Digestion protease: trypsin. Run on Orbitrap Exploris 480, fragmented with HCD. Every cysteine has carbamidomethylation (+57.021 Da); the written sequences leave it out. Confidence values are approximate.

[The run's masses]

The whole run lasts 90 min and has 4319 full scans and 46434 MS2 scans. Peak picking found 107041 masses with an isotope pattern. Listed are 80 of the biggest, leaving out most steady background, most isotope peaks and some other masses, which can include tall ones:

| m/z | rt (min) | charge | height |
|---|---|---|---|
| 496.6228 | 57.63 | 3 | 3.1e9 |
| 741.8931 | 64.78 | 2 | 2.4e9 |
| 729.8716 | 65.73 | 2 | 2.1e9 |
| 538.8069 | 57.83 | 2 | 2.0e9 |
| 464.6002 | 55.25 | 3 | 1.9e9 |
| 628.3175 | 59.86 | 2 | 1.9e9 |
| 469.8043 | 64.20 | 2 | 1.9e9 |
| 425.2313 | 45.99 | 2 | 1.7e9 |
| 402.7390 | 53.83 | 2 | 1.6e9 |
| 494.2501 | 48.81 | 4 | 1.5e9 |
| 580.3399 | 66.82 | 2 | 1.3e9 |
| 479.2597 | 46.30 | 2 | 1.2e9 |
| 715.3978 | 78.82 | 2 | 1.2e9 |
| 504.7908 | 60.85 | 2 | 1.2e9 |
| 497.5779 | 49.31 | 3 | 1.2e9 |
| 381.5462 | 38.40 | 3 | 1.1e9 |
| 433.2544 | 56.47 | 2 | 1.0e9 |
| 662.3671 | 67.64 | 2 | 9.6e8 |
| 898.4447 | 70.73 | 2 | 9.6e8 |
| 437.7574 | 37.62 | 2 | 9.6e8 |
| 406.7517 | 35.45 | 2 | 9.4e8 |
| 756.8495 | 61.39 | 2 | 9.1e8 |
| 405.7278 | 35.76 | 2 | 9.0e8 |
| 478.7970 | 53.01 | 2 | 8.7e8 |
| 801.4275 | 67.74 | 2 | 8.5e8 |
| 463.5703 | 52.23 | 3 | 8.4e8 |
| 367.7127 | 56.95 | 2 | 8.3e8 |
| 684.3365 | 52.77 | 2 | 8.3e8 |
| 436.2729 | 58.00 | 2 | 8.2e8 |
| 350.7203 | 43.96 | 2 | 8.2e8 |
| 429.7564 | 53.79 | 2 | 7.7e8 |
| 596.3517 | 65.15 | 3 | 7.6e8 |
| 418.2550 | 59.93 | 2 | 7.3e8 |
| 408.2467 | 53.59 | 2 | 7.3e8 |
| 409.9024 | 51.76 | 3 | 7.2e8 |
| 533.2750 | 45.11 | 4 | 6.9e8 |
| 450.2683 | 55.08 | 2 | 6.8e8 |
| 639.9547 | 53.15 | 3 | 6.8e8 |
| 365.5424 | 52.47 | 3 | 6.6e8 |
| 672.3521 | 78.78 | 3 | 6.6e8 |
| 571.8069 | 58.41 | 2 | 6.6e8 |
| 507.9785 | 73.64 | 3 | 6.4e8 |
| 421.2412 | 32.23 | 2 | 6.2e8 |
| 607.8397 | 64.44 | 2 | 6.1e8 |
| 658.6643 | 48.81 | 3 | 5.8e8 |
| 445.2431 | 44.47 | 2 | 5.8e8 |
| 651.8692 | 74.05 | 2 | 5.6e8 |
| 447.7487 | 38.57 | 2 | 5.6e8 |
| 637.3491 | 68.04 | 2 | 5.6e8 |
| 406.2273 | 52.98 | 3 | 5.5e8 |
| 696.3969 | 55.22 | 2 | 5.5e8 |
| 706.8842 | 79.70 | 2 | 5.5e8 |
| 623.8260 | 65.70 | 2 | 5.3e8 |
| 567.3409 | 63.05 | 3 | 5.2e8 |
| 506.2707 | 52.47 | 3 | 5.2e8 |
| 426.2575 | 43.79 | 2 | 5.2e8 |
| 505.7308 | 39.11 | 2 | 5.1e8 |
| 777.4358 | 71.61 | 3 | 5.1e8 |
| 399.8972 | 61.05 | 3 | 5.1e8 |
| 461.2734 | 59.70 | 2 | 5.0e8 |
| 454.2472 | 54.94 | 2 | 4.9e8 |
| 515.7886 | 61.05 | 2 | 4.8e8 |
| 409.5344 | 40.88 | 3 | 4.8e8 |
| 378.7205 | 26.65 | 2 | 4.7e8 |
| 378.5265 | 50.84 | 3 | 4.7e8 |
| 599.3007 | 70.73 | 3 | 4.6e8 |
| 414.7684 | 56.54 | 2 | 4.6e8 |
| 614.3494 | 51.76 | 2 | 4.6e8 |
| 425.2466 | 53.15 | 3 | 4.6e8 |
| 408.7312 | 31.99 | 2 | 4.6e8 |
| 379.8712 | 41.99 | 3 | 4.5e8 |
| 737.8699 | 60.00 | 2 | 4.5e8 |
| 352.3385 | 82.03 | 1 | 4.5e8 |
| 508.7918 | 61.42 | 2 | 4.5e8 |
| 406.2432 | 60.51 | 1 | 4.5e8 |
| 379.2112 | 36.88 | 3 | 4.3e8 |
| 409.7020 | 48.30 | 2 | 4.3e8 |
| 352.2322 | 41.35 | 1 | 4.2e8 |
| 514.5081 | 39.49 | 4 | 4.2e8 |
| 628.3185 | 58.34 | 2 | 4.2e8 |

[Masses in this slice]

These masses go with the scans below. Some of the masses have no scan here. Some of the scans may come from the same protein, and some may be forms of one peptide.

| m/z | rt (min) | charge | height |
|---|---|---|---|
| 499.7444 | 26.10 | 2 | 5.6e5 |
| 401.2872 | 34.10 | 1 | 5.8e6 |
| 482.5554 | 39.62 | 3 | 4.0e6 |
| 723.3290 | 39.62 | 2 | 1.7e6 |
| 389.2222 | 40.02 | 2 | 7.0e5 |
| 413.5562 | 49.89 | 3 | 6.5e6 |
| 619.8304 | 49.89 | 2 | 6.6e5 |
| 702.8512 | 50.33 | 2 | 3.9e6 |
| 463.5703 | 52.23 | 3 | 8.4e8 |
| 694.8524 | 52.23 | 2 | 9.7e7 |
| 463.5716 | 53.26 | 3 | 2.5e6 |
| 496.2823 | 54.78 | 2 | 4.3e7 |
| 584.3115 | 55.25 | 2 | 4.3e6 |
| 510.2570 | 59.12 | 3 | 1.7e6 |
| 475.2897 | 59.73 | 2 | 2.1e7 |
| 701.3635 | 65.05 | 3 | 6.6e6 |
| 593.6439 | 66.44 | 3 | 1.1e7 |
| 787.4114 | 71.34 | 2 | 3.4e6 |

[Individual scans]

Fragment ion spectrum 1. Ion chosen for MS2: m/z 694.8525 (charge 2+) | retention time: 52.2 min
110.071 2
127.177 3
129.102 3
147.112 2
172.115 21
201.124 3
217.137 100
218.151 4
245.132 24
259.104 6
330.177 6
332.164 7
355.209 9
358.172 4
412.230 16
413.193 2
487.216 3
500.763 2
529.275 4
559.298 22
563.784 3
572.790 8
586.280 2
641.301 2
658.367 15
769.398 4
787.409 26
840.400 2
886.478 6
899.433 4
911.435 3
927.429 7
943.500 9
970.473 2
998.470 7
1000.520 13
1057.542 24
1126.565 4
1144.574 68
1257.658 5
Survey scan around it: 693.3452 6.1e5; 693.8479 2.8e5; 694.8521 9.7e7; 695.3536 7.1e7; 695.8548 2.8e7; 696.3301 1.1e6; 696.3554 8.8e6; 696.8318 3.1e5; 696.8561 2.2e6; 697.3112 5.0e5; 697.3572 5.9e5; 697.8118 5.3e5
Ion assignments:
* 147.11 = y1
* 218.15 = y2
* 355.21 = y3
* 412.23 = y4
* 559.30 = y5
* 658.37 = y6
* 787.41 = y7
* 886.48 = y8
* 943.50 = y9
* 1000.52 = y10
* 500.76 = y10 2+
* 1057.54 = y11
* 529.28 = y11 2+
* 1144.57 = y12
* 572.79 = y12 2+
* 1257.66 = y13
* 245.13 = b2
* 332.16 = b3
* 586.28 = b12 2+
* 129.10 = y1-H2O
* 201.12 = y2-NH3
* 769.40 = y7-H2O
* 1126.57 = y12-H2O
* 563.78 = y12-H2O 2+
* 217.14 = a2
* 259.10 = internal SGGG
* 413.19 = internal FGHA
* 110.07 = immonium H
Candidate: MLSGGGVEVFGHAK
Assignment confidence: high, 99%
Alternative assignments: -

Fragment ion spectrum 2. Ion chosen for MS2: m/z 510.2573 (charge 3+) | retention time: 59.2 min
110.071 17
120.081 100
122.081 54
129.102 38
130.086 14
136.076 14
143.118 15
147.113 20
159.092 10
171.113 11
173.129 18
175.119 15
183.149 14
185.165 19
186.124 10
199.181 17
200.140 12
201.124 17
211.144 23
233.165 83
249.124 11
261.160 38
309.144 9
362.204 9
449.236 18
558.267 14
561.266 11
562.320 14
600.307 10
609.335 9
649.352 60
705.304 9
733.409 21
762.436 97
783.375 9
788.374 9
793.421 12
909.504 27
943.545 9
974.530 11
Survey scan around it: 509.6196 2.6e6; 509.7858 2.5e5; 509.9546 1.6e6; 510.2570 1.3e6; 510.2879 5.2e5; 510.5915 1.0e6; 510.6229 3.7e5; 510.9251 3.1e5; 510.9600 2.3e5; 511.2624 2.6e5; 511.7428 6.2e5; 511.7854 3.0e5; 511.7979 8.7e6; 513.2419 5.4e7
Ion assignments:
* 147.11 = y1
* 783.38 = y8
* 129.10 = y1-H2O
* 130.09 = y1-NH3
* 249.12 = a2
* 110.07 = immonium H
* 120.08 = immonium F
* 159.09 = immonium W
Candidate: EFVLAWAHQAGGDK
Assignment confidence: low, 60%
Alternative assignments: -

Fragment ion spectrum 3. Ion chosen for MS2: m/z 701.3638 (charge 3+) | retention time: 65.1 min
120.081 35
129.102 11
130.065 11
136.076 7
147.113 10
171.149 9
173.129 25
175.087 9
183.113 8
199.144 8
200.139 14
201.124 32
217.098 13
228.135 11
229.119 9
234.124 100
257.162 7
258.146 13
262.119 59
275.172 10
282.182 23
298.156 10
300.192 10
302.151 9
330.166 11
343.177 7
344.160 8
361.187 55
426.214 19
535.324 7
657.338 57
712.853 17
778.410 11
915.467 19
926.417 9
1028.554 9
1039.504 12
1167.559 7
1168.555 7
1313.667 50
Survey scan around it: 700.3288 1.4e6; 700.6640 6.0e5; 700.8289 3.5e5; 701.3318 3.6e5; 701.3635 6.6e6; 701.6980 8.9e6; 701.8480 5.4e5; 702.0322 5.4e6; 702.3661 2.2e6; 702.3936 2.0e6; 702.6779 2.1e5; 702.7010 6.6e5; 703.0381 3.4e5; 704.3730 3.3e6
Ion assignments:
* 147.11 = y1
* 275.17 = y2
* 535.32 = y4
* 778.41 = y6
* 915.47 = y7
* 1028.55 = y8
* 1313.67 = y11
* 657.34 = y11 2+
* 262.12 = b2
* 361.19 = b3
* 129.10 = y1-H2O
* 257.16 = y2-H2O
* 258.15 = y2-NH3
* 712.85 = y12-H2O 2+
* 343.18 = b3-H2O
* 344.16 = b3-NH3
* 234.12 = a2
* 171.15 = internal VV-CO
* 173.13 = internal VT-CO
* 183.11 = internal VT-H2O
* 199.14 = internal VV
* 201.12 = internal VT
* 229.12 = internal VE
* 282.18 = internal VVT-H2O
* 300.19 = internal VVT
* 302.15 = internal GML
* 330.17 = internal TVE
* 120.08 = immonium F
Candidate: NFVVTVEPGMLHQDFIQK
Assignment confidence: high, 99%
Alternative assignments: -

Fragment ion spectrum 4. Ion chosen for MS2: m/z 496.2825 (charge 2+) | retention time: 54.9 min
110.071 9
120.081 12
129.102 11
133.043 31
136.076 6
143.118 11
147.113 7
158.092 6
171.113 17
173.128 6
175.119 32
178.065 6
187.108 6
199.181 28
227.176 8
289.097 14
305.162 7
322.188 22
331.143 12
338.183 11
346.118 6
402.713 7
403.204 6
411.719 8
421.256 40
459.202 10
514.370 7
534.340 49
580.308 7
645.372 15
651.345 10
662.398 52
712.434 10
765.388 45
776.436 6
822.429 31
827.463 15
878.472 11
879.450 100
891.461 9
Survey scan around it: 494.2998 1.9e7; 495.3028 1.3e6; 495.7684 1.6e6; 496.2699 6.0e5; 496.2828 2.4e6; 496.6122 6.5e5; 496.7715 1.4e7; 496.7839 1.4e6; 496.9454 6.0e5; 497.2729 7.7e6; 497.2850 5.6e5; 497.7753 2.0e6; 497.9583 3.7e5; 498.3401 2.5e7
Ion assignments:
* 175.12 = y1
* 338.18 = y2
* 580.31 = y4
* 651.35 = y5
* 765.39 = y6
* 878.47 = y7
* 227.18 = b2
* 158.09 = y1-NH3
* 199.18 = a2
* 136.08 = immonium Y
Candidate: ILNALEYR
Assignment confidence: high, 99%
Alternative assignments: -
Probable co-eluting peptide: LGCQIVFR (2+, m/z 496.77): b2 171.11, y2 322.19, b3 331.14, y3 421.26, b4 459.20, y4 534.34, y5 662.40, y6 822.43, y7 879.45

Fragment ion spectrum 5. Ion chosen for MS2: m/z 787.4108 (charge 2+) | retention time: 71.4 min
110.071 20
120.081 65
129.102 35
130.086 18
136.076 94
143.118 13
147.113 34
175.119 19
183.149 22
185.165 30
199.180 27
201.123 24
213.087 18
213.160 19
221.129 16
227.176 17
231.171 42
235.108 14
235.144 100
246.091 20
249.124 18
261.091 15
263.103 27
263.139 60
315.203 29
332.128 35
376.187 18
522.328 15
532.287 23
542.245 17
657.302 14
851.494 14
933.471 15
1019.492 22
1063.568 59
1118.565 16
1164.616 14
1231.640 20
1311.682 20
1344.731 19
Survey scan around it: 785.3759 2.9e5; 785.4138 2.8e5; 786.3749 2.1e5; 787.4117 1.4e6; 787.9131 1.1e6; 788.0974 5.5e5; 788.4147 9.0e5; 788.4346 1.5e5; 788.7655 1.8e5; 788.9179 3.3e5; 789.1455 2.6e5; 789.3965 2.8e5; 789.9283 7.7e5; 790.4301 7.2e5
Ion assignments:
* 147.11 = y1
* 522.33 = y4
* 851.49 = y7
* 1063.57 = y9
* 532.29 = y9 2+
* 1164.62 = y10
* 1311.68 = y11
* 263.14 = b2
* 129.10 = y1-H2O
* 130.09 = y1-NH3
* 235.14 = a2
* 185.17 = internal LV-CO
* 213.09 = internal PD
* 213.16 = internal LV
* 221.13 = internal FT-CO
* 249.12 = internal FT
* 542.25 = internal PDTLD
* 120.08 = immonium F
* 136.08 = immonium Y
Candidate: YVFTPDTLDYLVK
Assignment confidence: high, 99%
Alternative assignments: -

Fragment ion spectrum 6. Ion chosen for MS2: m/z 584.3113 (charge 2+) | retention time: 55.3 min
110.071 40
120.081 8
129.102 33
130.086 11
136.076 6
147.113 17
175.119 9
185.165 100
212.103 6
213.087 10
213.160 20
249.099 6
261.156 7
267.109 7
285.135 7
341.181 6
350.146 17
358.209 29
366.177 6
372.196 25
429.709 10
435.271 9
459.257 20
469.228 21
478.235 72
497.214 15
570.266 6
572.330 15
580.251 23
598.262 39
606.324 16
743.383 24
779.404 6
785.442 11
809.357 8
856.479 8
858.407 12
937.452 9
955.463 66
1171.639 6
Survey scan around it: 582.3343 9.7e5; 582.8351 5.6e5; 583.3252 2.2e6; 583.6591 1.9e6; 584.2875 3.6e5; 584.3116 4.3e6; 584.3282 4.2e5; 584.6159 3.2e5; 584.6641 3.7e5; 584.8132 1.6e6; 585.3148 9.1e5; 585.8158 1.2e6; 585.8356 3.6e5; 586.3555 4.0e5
Ion assignments:
* 147.11 = y1
* 261.16 = y2
* 358.21 = y3
* 459.26 = y4
* 606.32 = y5
* 743.38 = y6
* 372.20 = y6 2+
* 858.41 = y7
* 429.71 = y7 2+
* 955.46 = y8
* 478.24 = y8 2+
* 213.16 = b2
* 129.10 = y1-H2O
* 130.09 = y1-NH3
* 341.18 = y3-NH3
* 937.45 = y8-H2O
* 469.23 = y8-H2O 2+
* 185.17 = a2
* 212.10 = internal PN
* 213.09 = internal PD
* 285.14 = internal HF
* 350.15 = internal PDH
* 497.21 = internal PDHF
* 598.26 = internal PDHFT
* 110.07 = immonium H
* 120.08 = immonium F
Candidate: LVPDHFTPNK
Assignment confidence: high, 99%
Alternative assignments: -
From: 3-isopropylmalate dehydratase large subunit (leuC, A0A857DJJ4)

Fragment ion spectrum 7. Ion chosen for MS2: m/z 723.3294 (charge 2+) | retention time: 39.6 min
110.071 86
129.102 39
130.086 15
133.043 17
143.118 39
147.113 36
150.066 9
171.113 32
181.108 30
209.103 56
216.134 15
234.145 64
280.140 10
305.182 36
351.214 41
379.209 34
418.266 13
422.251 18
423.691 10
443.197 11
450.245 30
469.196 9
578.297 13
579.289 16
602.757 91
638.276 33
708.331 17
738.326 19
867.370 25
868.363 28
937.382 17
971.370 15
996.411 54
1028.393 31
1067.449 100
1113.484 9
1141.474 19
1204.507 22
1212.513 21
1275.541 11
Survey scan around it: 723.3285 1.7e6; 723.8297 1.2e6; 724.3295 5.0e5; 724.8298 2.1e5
Ion assignments:
* 147.11 = y1
* 234.15 = y2
* 305.18 = y3
* 418.27 = y4
* 578.30 = y5
* 738.33 = y6
* 867.37 = y7
* 996.41 = y8
* 1067.45 = y9
* 1204.51 = y10
* 602.76 = y10 2+
* 1275.54 = y11
* 638.28 = y11 2+
* 171.11 = b2
* 379.21 = b4
* 450.25 = b5
* 579.29 = b6
* 708.33 = b7
* 868.36 = b8
* 1028.39 = b9
* 1141.47 = b10
* 1212.51 = b11
* 129.10 = y1-H2O
* 130.09 = y1-NH3
* 216.13 = y2-H2O
* 143.12 = a2
* 351.21 = a4
* 422.25 = a5
* 1113.48 = a10
* 181.11 = internal AH-CO
* 209.10 = internal AH
* 280.14 = internal AHA
* 110.07 = immonium H
* 133.04 = immonium C(cam)
Candidate: GIAHAEECCLASK
Assignment confidence: high, 99%
Alternative assignments: -

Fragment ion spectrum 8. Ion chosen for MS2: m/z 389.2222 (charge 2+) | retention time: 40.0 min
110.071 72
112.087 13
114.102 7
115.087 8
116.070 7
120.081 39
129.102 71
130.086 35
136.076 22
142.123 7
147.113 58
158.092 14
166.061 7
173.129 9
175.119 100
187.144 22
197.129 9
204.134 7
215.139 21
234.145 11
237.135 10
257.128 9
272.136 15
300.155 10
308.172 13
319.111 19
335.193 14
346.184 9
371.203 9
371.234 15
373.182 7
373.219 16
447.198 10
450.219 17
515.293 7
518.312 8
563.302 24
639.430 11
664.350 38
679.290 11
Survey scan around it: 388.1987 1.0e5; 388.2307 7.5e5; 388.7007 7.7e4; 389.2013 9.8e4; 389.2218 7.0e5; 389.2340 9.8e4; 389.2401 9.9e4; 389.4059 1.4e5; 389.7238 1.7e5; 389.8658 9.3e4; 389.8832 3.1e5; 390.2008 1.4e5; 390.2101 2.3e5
Ion assignments:
* 147.11 = y1
* 234.15 = y2
* 335.19 = y3
* 450.22 = y4
* 563.30 = y5
* 664.35 = y6
* 215.14 = b2
* 129.10 = y1-H2O
* 130.09 = y1-NH3
* 197.13 = b2-H2O
* 187.14 = a2
Candidate: ITIDTSK
Assignment confidence: high, 99%
Alternative assignments: -

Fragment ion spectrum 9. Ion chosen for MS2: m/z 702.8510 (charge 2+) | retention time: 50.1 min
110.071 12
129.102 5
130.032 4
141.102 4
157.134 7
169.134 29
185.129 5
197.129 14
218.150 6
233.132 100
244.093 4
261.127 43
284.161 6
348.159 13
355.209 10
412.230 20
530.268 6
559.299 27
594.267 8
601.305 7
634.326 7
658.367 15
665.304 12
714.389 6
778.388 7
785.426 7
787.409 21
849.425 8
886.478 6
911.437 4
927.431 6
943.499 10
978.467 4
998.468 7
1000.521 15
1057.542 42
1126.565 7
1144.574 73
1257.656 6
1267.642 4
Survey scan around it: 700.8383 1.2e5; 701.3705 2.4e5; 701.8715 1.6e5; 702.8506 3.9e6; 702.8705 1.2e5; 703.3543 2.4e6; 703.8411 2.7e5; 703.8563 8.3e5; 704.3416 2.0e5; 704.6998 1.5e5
Against scan 1, the neutral mass is about 16.00 Da heavier. The peaks in common include scan 1's y6, y7, y8, y9, y10, y11, y12 and y13. Moved by the same mass: that scan's b2 to 261.13, b3 to 348.16.
Ion assignments:
* 218.15 = y2
* 355.21 = y3
* 412.23 = y4
* 559.30 = y5
* 658.37 = y6
* 787.41 = y7
* 886.48 = y8
* 943.50 = y9
* 1000.52 = y10
* 1057.54 = y11
* 1144.57 = y12
* 1257.66 = y13
* 261.13 = b2
* 348.16 = b3
* 129.10 = y1-H2O
* 1126.57 = y12-H2O
* 197.13 = b2-CH4SO
* 284.16 = b3-CH4SO
* 233.13 = a2
* 110.07 = immonium H
Candidate: M[Oxidation]LSGGGVEVFGHAK
Assignment confidence: high, 99%
Alternative assignments: -

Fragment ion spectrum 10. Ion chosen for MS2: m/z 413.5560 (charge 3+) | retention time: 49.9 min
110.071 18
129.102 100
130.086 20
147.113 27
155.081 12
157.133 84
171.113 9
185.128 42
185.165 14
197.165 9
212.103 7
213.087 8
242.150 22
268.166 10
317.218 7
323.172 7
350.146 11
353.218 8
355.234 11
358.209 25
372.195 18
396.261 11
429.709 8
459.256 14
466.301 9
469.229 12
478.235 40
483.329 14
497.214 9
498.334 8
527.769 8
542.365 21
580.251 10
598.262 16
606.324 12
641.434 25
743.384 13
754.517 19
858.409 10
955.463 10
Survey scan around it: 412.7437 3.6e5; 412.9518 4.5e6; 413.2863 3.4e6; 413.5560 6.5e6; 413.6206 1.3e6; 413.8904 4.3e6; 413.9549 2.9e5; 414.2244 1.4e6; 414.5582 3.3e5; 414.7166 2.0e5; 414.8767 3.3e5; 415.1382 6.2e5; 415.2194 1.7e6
Relative to scan 6, the neutral mass is about 71.04 Da heavier. Shared peaks include scan 6's y4, y5, y6, y6 2+, y7, y7 2+, y8 and y8 2+.
Ion assignments:
* 147.11 = y1
* 358.21 = y3
* 459.26 = y4
* 606.32 = y5
* 743.38 = y6
* 372.20 = y6 2+
* 858.41 = y7
* 429.71 = y7 2+
* 955.46 = y8
* 478.24 = y8 2+
* 527.77 = y9 2+
* 185.13 = b2
* 129.10 = y1-H2O
* 130.09 = y1-NH3
* 469.23 = y8-H2O 2+
* 157.13 = a2
* 212.10 = internal PN
* 213.09 = internal PD
* 350.15 = internal PDH
* 497.21 = internal PDHF
* 598.26 = internal PDHFT
* 110.07 = immonium H
Candidate: ALVPDHFTPNK
Assignment confidence: high, 99%
Alternative assignments: -
From: 3-isopropylmalate dehydratase large subunit (leuC, A0A857DJJ4)

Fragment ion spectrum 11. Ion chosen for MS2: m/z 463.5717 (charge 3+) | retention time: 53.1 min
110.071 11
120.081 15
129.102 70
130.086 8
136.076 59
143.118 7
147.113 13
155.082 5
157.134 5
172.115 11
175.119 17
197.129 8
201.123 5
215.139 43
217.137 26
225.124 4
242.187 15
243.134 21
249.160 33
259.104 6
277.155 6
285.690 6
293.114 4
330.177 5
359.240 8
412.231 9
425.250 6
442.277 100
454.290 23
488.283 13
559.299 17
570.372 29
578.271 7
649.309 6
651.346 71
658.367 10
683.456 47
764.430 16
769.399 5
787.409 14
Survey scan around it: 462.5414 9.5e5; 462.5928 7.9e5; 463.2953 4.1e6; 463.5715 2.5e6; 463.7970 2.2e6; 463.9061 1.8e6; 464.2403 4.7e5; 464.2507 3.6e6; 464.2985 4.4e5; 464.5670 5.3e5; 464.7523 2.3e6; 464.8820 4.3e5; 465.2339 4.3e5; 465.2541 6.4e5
Same neutral mass as scan 1, in a different charge state. Shared peaks include scan 1's y1, y4, y5, y6 and y7.
Ion assignments:
* 147.11 = y1
* 412.23 = y4
* 559.30 = y5
* 658.37 = y6
* 787.41 = y7
* 129.10 = y1-H2O
* 130.09 = y1-NH3
* 201.12 = y2-NH3
* 769.40 = y7-H2O
* 217.14 = a2
* 110.07 = immonium H
* 120.08 = immonium F
Candidate: MLSGGGVEVFGHAK
Assignment confidence: fairly high, 90%
Alternative assignments: -

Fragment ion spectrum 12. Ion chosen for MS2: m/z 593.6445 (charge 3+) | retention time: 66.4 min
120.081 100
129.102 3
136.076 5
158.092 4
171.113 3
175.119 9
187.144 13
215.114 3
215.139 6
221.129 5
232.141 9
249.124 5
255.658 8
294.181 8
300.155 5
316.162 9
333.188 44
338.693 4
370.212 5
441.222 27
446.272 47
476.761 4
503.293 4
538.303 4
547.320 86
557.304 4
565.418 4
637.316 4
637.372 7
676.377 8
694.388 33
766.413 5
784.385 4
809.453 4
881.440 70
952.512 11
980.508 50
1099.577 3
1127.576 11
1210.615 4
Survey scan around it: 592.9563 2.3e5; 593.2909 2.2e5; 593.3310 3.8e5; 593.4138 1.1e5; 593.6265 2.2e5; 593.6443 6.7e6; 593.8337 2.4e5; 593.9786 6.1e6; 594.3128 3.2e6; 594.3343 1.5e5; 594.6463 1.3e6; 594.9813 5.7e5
Ion assignments: nothing assigned
Candidate: unassigned

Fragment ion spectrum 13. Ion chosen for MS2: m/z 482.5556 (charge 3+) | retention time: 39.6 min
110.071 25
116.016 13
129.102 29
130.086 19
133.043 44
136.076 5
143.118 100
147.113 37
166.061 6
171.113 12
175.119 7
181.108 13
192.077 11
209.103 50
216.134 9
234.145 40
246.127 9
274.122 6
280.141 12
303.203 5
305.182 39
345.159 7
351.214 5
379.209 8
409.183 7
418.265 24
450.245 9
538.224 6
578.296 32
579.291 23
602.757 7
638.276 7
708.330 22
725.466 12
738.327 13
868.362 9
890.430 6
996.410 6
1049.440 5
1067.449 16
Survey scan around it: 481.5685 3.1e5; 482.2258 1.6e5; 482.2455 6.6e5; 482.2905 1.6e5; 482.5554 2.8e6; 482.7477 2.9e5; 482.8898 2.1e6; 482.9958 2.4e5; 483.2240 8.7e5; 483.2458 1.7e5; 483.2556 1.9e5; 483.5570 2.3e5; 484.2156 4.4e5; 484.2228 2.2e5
Same neutral mass as scan 7, in a different charge state and at about the same time. Shared peaks include scan 7's y3, y4, y5, y6, y8, y9, y10 2+ and y11 2+.
Ion assignments:
* 147.11 = y1
* 234.15 = y2
* 305.18 = y3
* 418.27 = y4
* 578.30 = y5
* 738.33 = y6
* 996.41 = y8
* 1067.45 = y9
* 602.76 = y10 2+
* 638.28 = y11 2+
* 171.11 = b2
* 379.21 = b4
* 450.25 = b5
* 579.29 = b6
* 708.33 = b7
* 868.36 = b8
* 129.10 = y1-H2O
* 130.09 = y1-NH3
* 216.13 = y2-H2O
* 1049.44 = y9-H2O
* 143.12 = a2
* 351.21 = a4
* 181.11 = internal AH-CO
* 209.10 = internal AH
* 246.13 = internal CL-CO
* 274.12 = internal CL
* 280.14 = internal AHA
* 345.16 = internal CLA
* 409.18 = internal AHAE
* 110.07 = immonium H
* 133.04 = immonium C(cam)
Candidate: GIAHAEECCLASK
Assignment confidence: high, 99%
Alternative assignments: -

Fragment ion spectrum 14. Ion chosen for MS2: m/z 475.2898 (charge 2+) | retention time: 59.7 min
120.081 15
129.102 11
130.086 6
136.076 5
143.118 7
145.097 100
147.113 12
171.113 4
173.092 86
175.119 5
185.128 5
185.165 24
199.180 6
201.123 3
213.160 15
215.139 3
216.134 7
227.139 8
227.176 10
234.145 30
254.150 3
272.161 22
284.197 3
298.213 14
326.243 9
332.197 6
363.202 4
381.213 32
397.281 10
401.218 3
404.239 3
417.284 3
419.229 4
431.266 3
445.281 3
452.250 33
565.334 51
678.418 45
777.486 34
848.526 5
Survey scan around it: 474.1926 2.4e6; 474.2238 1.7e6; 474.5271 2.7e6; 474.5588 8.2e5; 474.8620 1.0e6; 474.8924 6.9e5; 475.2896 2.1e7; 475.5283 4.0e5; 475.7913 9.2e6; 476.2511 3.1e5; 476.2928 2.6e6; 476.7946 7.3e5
Ion assignments:
* 147.11 = y1
* 234.15 = y2
* 381.21 = y3
* 452.25 = y4
* 565.33 = y5
* 678.42 = y6
* 777.49 = y7
* 848.53 = y8
* 173.09 = b2
* 272.16 = b3
* 129.10 = y1-H2O
* 130.09 = y1-NH3
* 216.13 = y2-H2O
* 363.20 = y3-H2O
* 254.15 = b3-H2O
* 145.10 = a2
* 143.12 = internal AV-CO
* 171.11 = internal AV
* 185.13 = internal LA
* 185.17 = internal VI-CO
* 199.18 = internal IL-CO
* 213.16 = internal VI
* 227.18 = internal IL
* 284.20 = internal AVI
* 298.21 = internal ILA
* 326.24 = internal VIL
* 332.20 = internal LAF
* 397.28 = internal AVIL
* 419.23 = internal LAFS
* 445.28 = internal ILAF
* 120.08 = immonium F
Candidate: TAVILAFSK
Assignment confidence: high, 99%
Alternative assignments: -

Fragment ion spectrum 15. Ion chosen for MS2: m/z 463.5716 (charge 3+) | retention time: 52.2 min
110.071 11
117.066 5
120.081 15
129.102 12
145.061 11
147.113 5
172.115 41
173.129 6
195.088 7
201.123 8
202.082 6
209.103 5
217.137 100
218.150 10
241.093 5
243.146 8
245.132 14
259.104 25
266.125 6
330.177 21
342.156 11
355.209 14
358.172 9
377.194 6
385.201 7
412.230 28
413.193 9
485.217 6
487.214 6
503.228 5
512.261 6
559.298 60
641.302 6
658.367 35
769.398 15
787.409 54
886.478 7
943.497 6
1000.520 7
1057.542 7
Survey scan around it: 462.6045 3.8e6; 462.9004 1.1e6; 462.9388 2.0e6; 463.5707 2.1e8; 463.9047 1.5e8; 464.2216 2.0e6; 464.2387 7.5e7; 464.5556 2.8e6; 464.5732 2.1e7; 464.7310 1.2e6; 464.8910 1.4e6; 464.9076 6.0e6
Same precursor as scan 11. The peaks in common include that scan's y1, y4, y5, y6 and y7.
Ion assignments:
* 147.11 = y1
* 218.15 = y2
* 355.21 = y3
* 412.23 = y4
* 559.30 = y5
* 658.37 = y6
* 787.41 = y7
* 886.48 = y8
* 943.50 = y9
* 1000.52 = y10
* 1057.54 = y11
* 245.13 = b2
* 503.23 = b6
* 129.10 = y1-H2O
* 201.12 = y2-NH3
* 769.40 = y7-H2O
* 385.20 = y7-H2O 2+
* 485.22 = b6-H2O
* 217.14 = a2
* 117.07 = internal SG-CO
* 145.06 = internal SG
* 195.09 = internal GH
* 202.08 = internal SGG
* 209.10 = internal HA
* 259.10 = internal SGGG
* 266.13 = internal GHA
* 342.16 = internal FGH
* 413.19 = internal FGHA
* 110.07 = immonium H
* 120.08 = immonium F
Candidate: MLSGGGVEVFGHAK
Assignment confidence: high, 99%
Alternative assignments: -

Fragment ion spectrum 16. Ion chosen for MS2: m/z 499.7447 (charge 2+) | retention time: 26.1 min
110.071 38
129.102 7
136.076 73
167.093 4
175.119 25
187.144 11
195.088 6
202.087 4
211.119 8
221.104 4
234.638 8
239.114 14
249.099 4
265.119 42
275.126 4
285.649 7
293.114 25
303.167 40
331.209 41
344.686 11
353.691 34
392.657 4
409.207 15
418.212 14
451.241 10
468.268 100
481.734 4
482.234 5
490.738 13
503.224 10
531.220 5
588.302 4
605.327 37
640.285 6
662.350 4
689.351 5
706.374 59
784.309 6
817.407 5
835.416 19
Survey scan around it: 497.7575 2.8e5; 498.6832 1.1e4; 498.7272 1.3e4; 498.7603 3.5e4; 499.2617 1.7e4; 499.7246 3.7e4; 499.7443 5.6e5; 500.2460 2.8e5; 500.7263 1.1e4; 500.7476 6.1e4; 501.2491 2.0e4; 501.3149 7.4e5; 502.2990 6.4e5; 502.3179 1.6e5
Ion assignments:
* 175.12 = y1
* 331.21 = y3
* 468.27 = y4
* 234.64 = y4 2+
* 605.33 = y5
* 303.17 = y5 2+
* 706.37 = y6
* 353.69 = y6 2+
* 835.42 = y7
* 418.21 = y7 2+
* 293.11 = b2
* 531.22 = b4
* 451.24 = y4-NH3
* 588.30 = y5-NH3
* 689.35 = y6-NH3
* 344.69 = y6-H2O 2+
* 817.41 = y7-H2O
* 409.21 = y7-H2O 2+
* 265.12 = a2
* 503.22 = a4
* 490.74 = p-H2O 2+
* 167.09 = internal HG-CO
* 195.09 = internal HG
* 211.12 = internal TH-CO
* 221.10 = internal TH-H2O
* 239.11 = internal TH
* 275.13 = internal HH
* 110.07 = immonium H
* 136.08 = immonium Y
Candidate: YETHHGVR
Assignment confidence: high, 99%
Alternative assignments: -

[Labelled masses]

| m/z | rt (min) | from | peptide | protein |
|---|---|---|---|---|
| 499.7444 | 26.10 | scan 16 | YETHHGVR | - |
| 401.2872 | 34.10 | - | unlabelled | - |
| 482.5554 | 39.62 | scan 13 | GIAHAEECCLASK | - |
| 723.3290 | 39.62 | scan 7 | GIAHAEECCLASK | - |
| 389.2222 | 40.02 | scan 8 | ITIDTSK | - |
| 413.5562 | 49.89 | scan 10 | ALVPDHFTPNK | leuC |
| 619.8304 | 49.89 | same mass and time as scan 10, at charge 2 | ALVPDHFTPNK | leuC |
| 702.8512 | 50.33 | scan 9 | M[Oxidation]LSGGGVEVFGHAK | - |
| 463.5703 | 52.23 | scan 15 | MLSGGGVEVFGHAK | - |
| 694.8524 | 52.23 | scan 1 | MLSGGGVEVFGHAK | - |
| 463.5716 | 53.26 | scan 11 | MLSGGGVEVFGHAK | - |
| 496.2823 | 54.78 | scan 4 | ILNALEYR | - |
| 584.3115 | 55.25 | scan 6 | LVPDHFTPNK | leuC |
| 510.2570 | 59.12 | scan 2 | EFVLAWAHQAGGDK (uncertain) | - |
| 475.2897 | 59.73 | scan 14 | TAVILAFSK | - |
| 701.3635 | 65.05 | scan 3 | NFVVTVEPGMLHQDFIQK | - |
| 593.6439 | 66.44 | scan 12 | unlabelled | - |
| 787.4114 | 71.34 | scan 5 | YVFTPDTLDYLVK | - |

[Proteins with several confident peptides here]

- Scans 6 and 10: 2 peptides of 3-isopropylmalate dehydratase large subunit (leuC, A0A857DJJ4). These scans cover residues 61-71 of its 424 residues.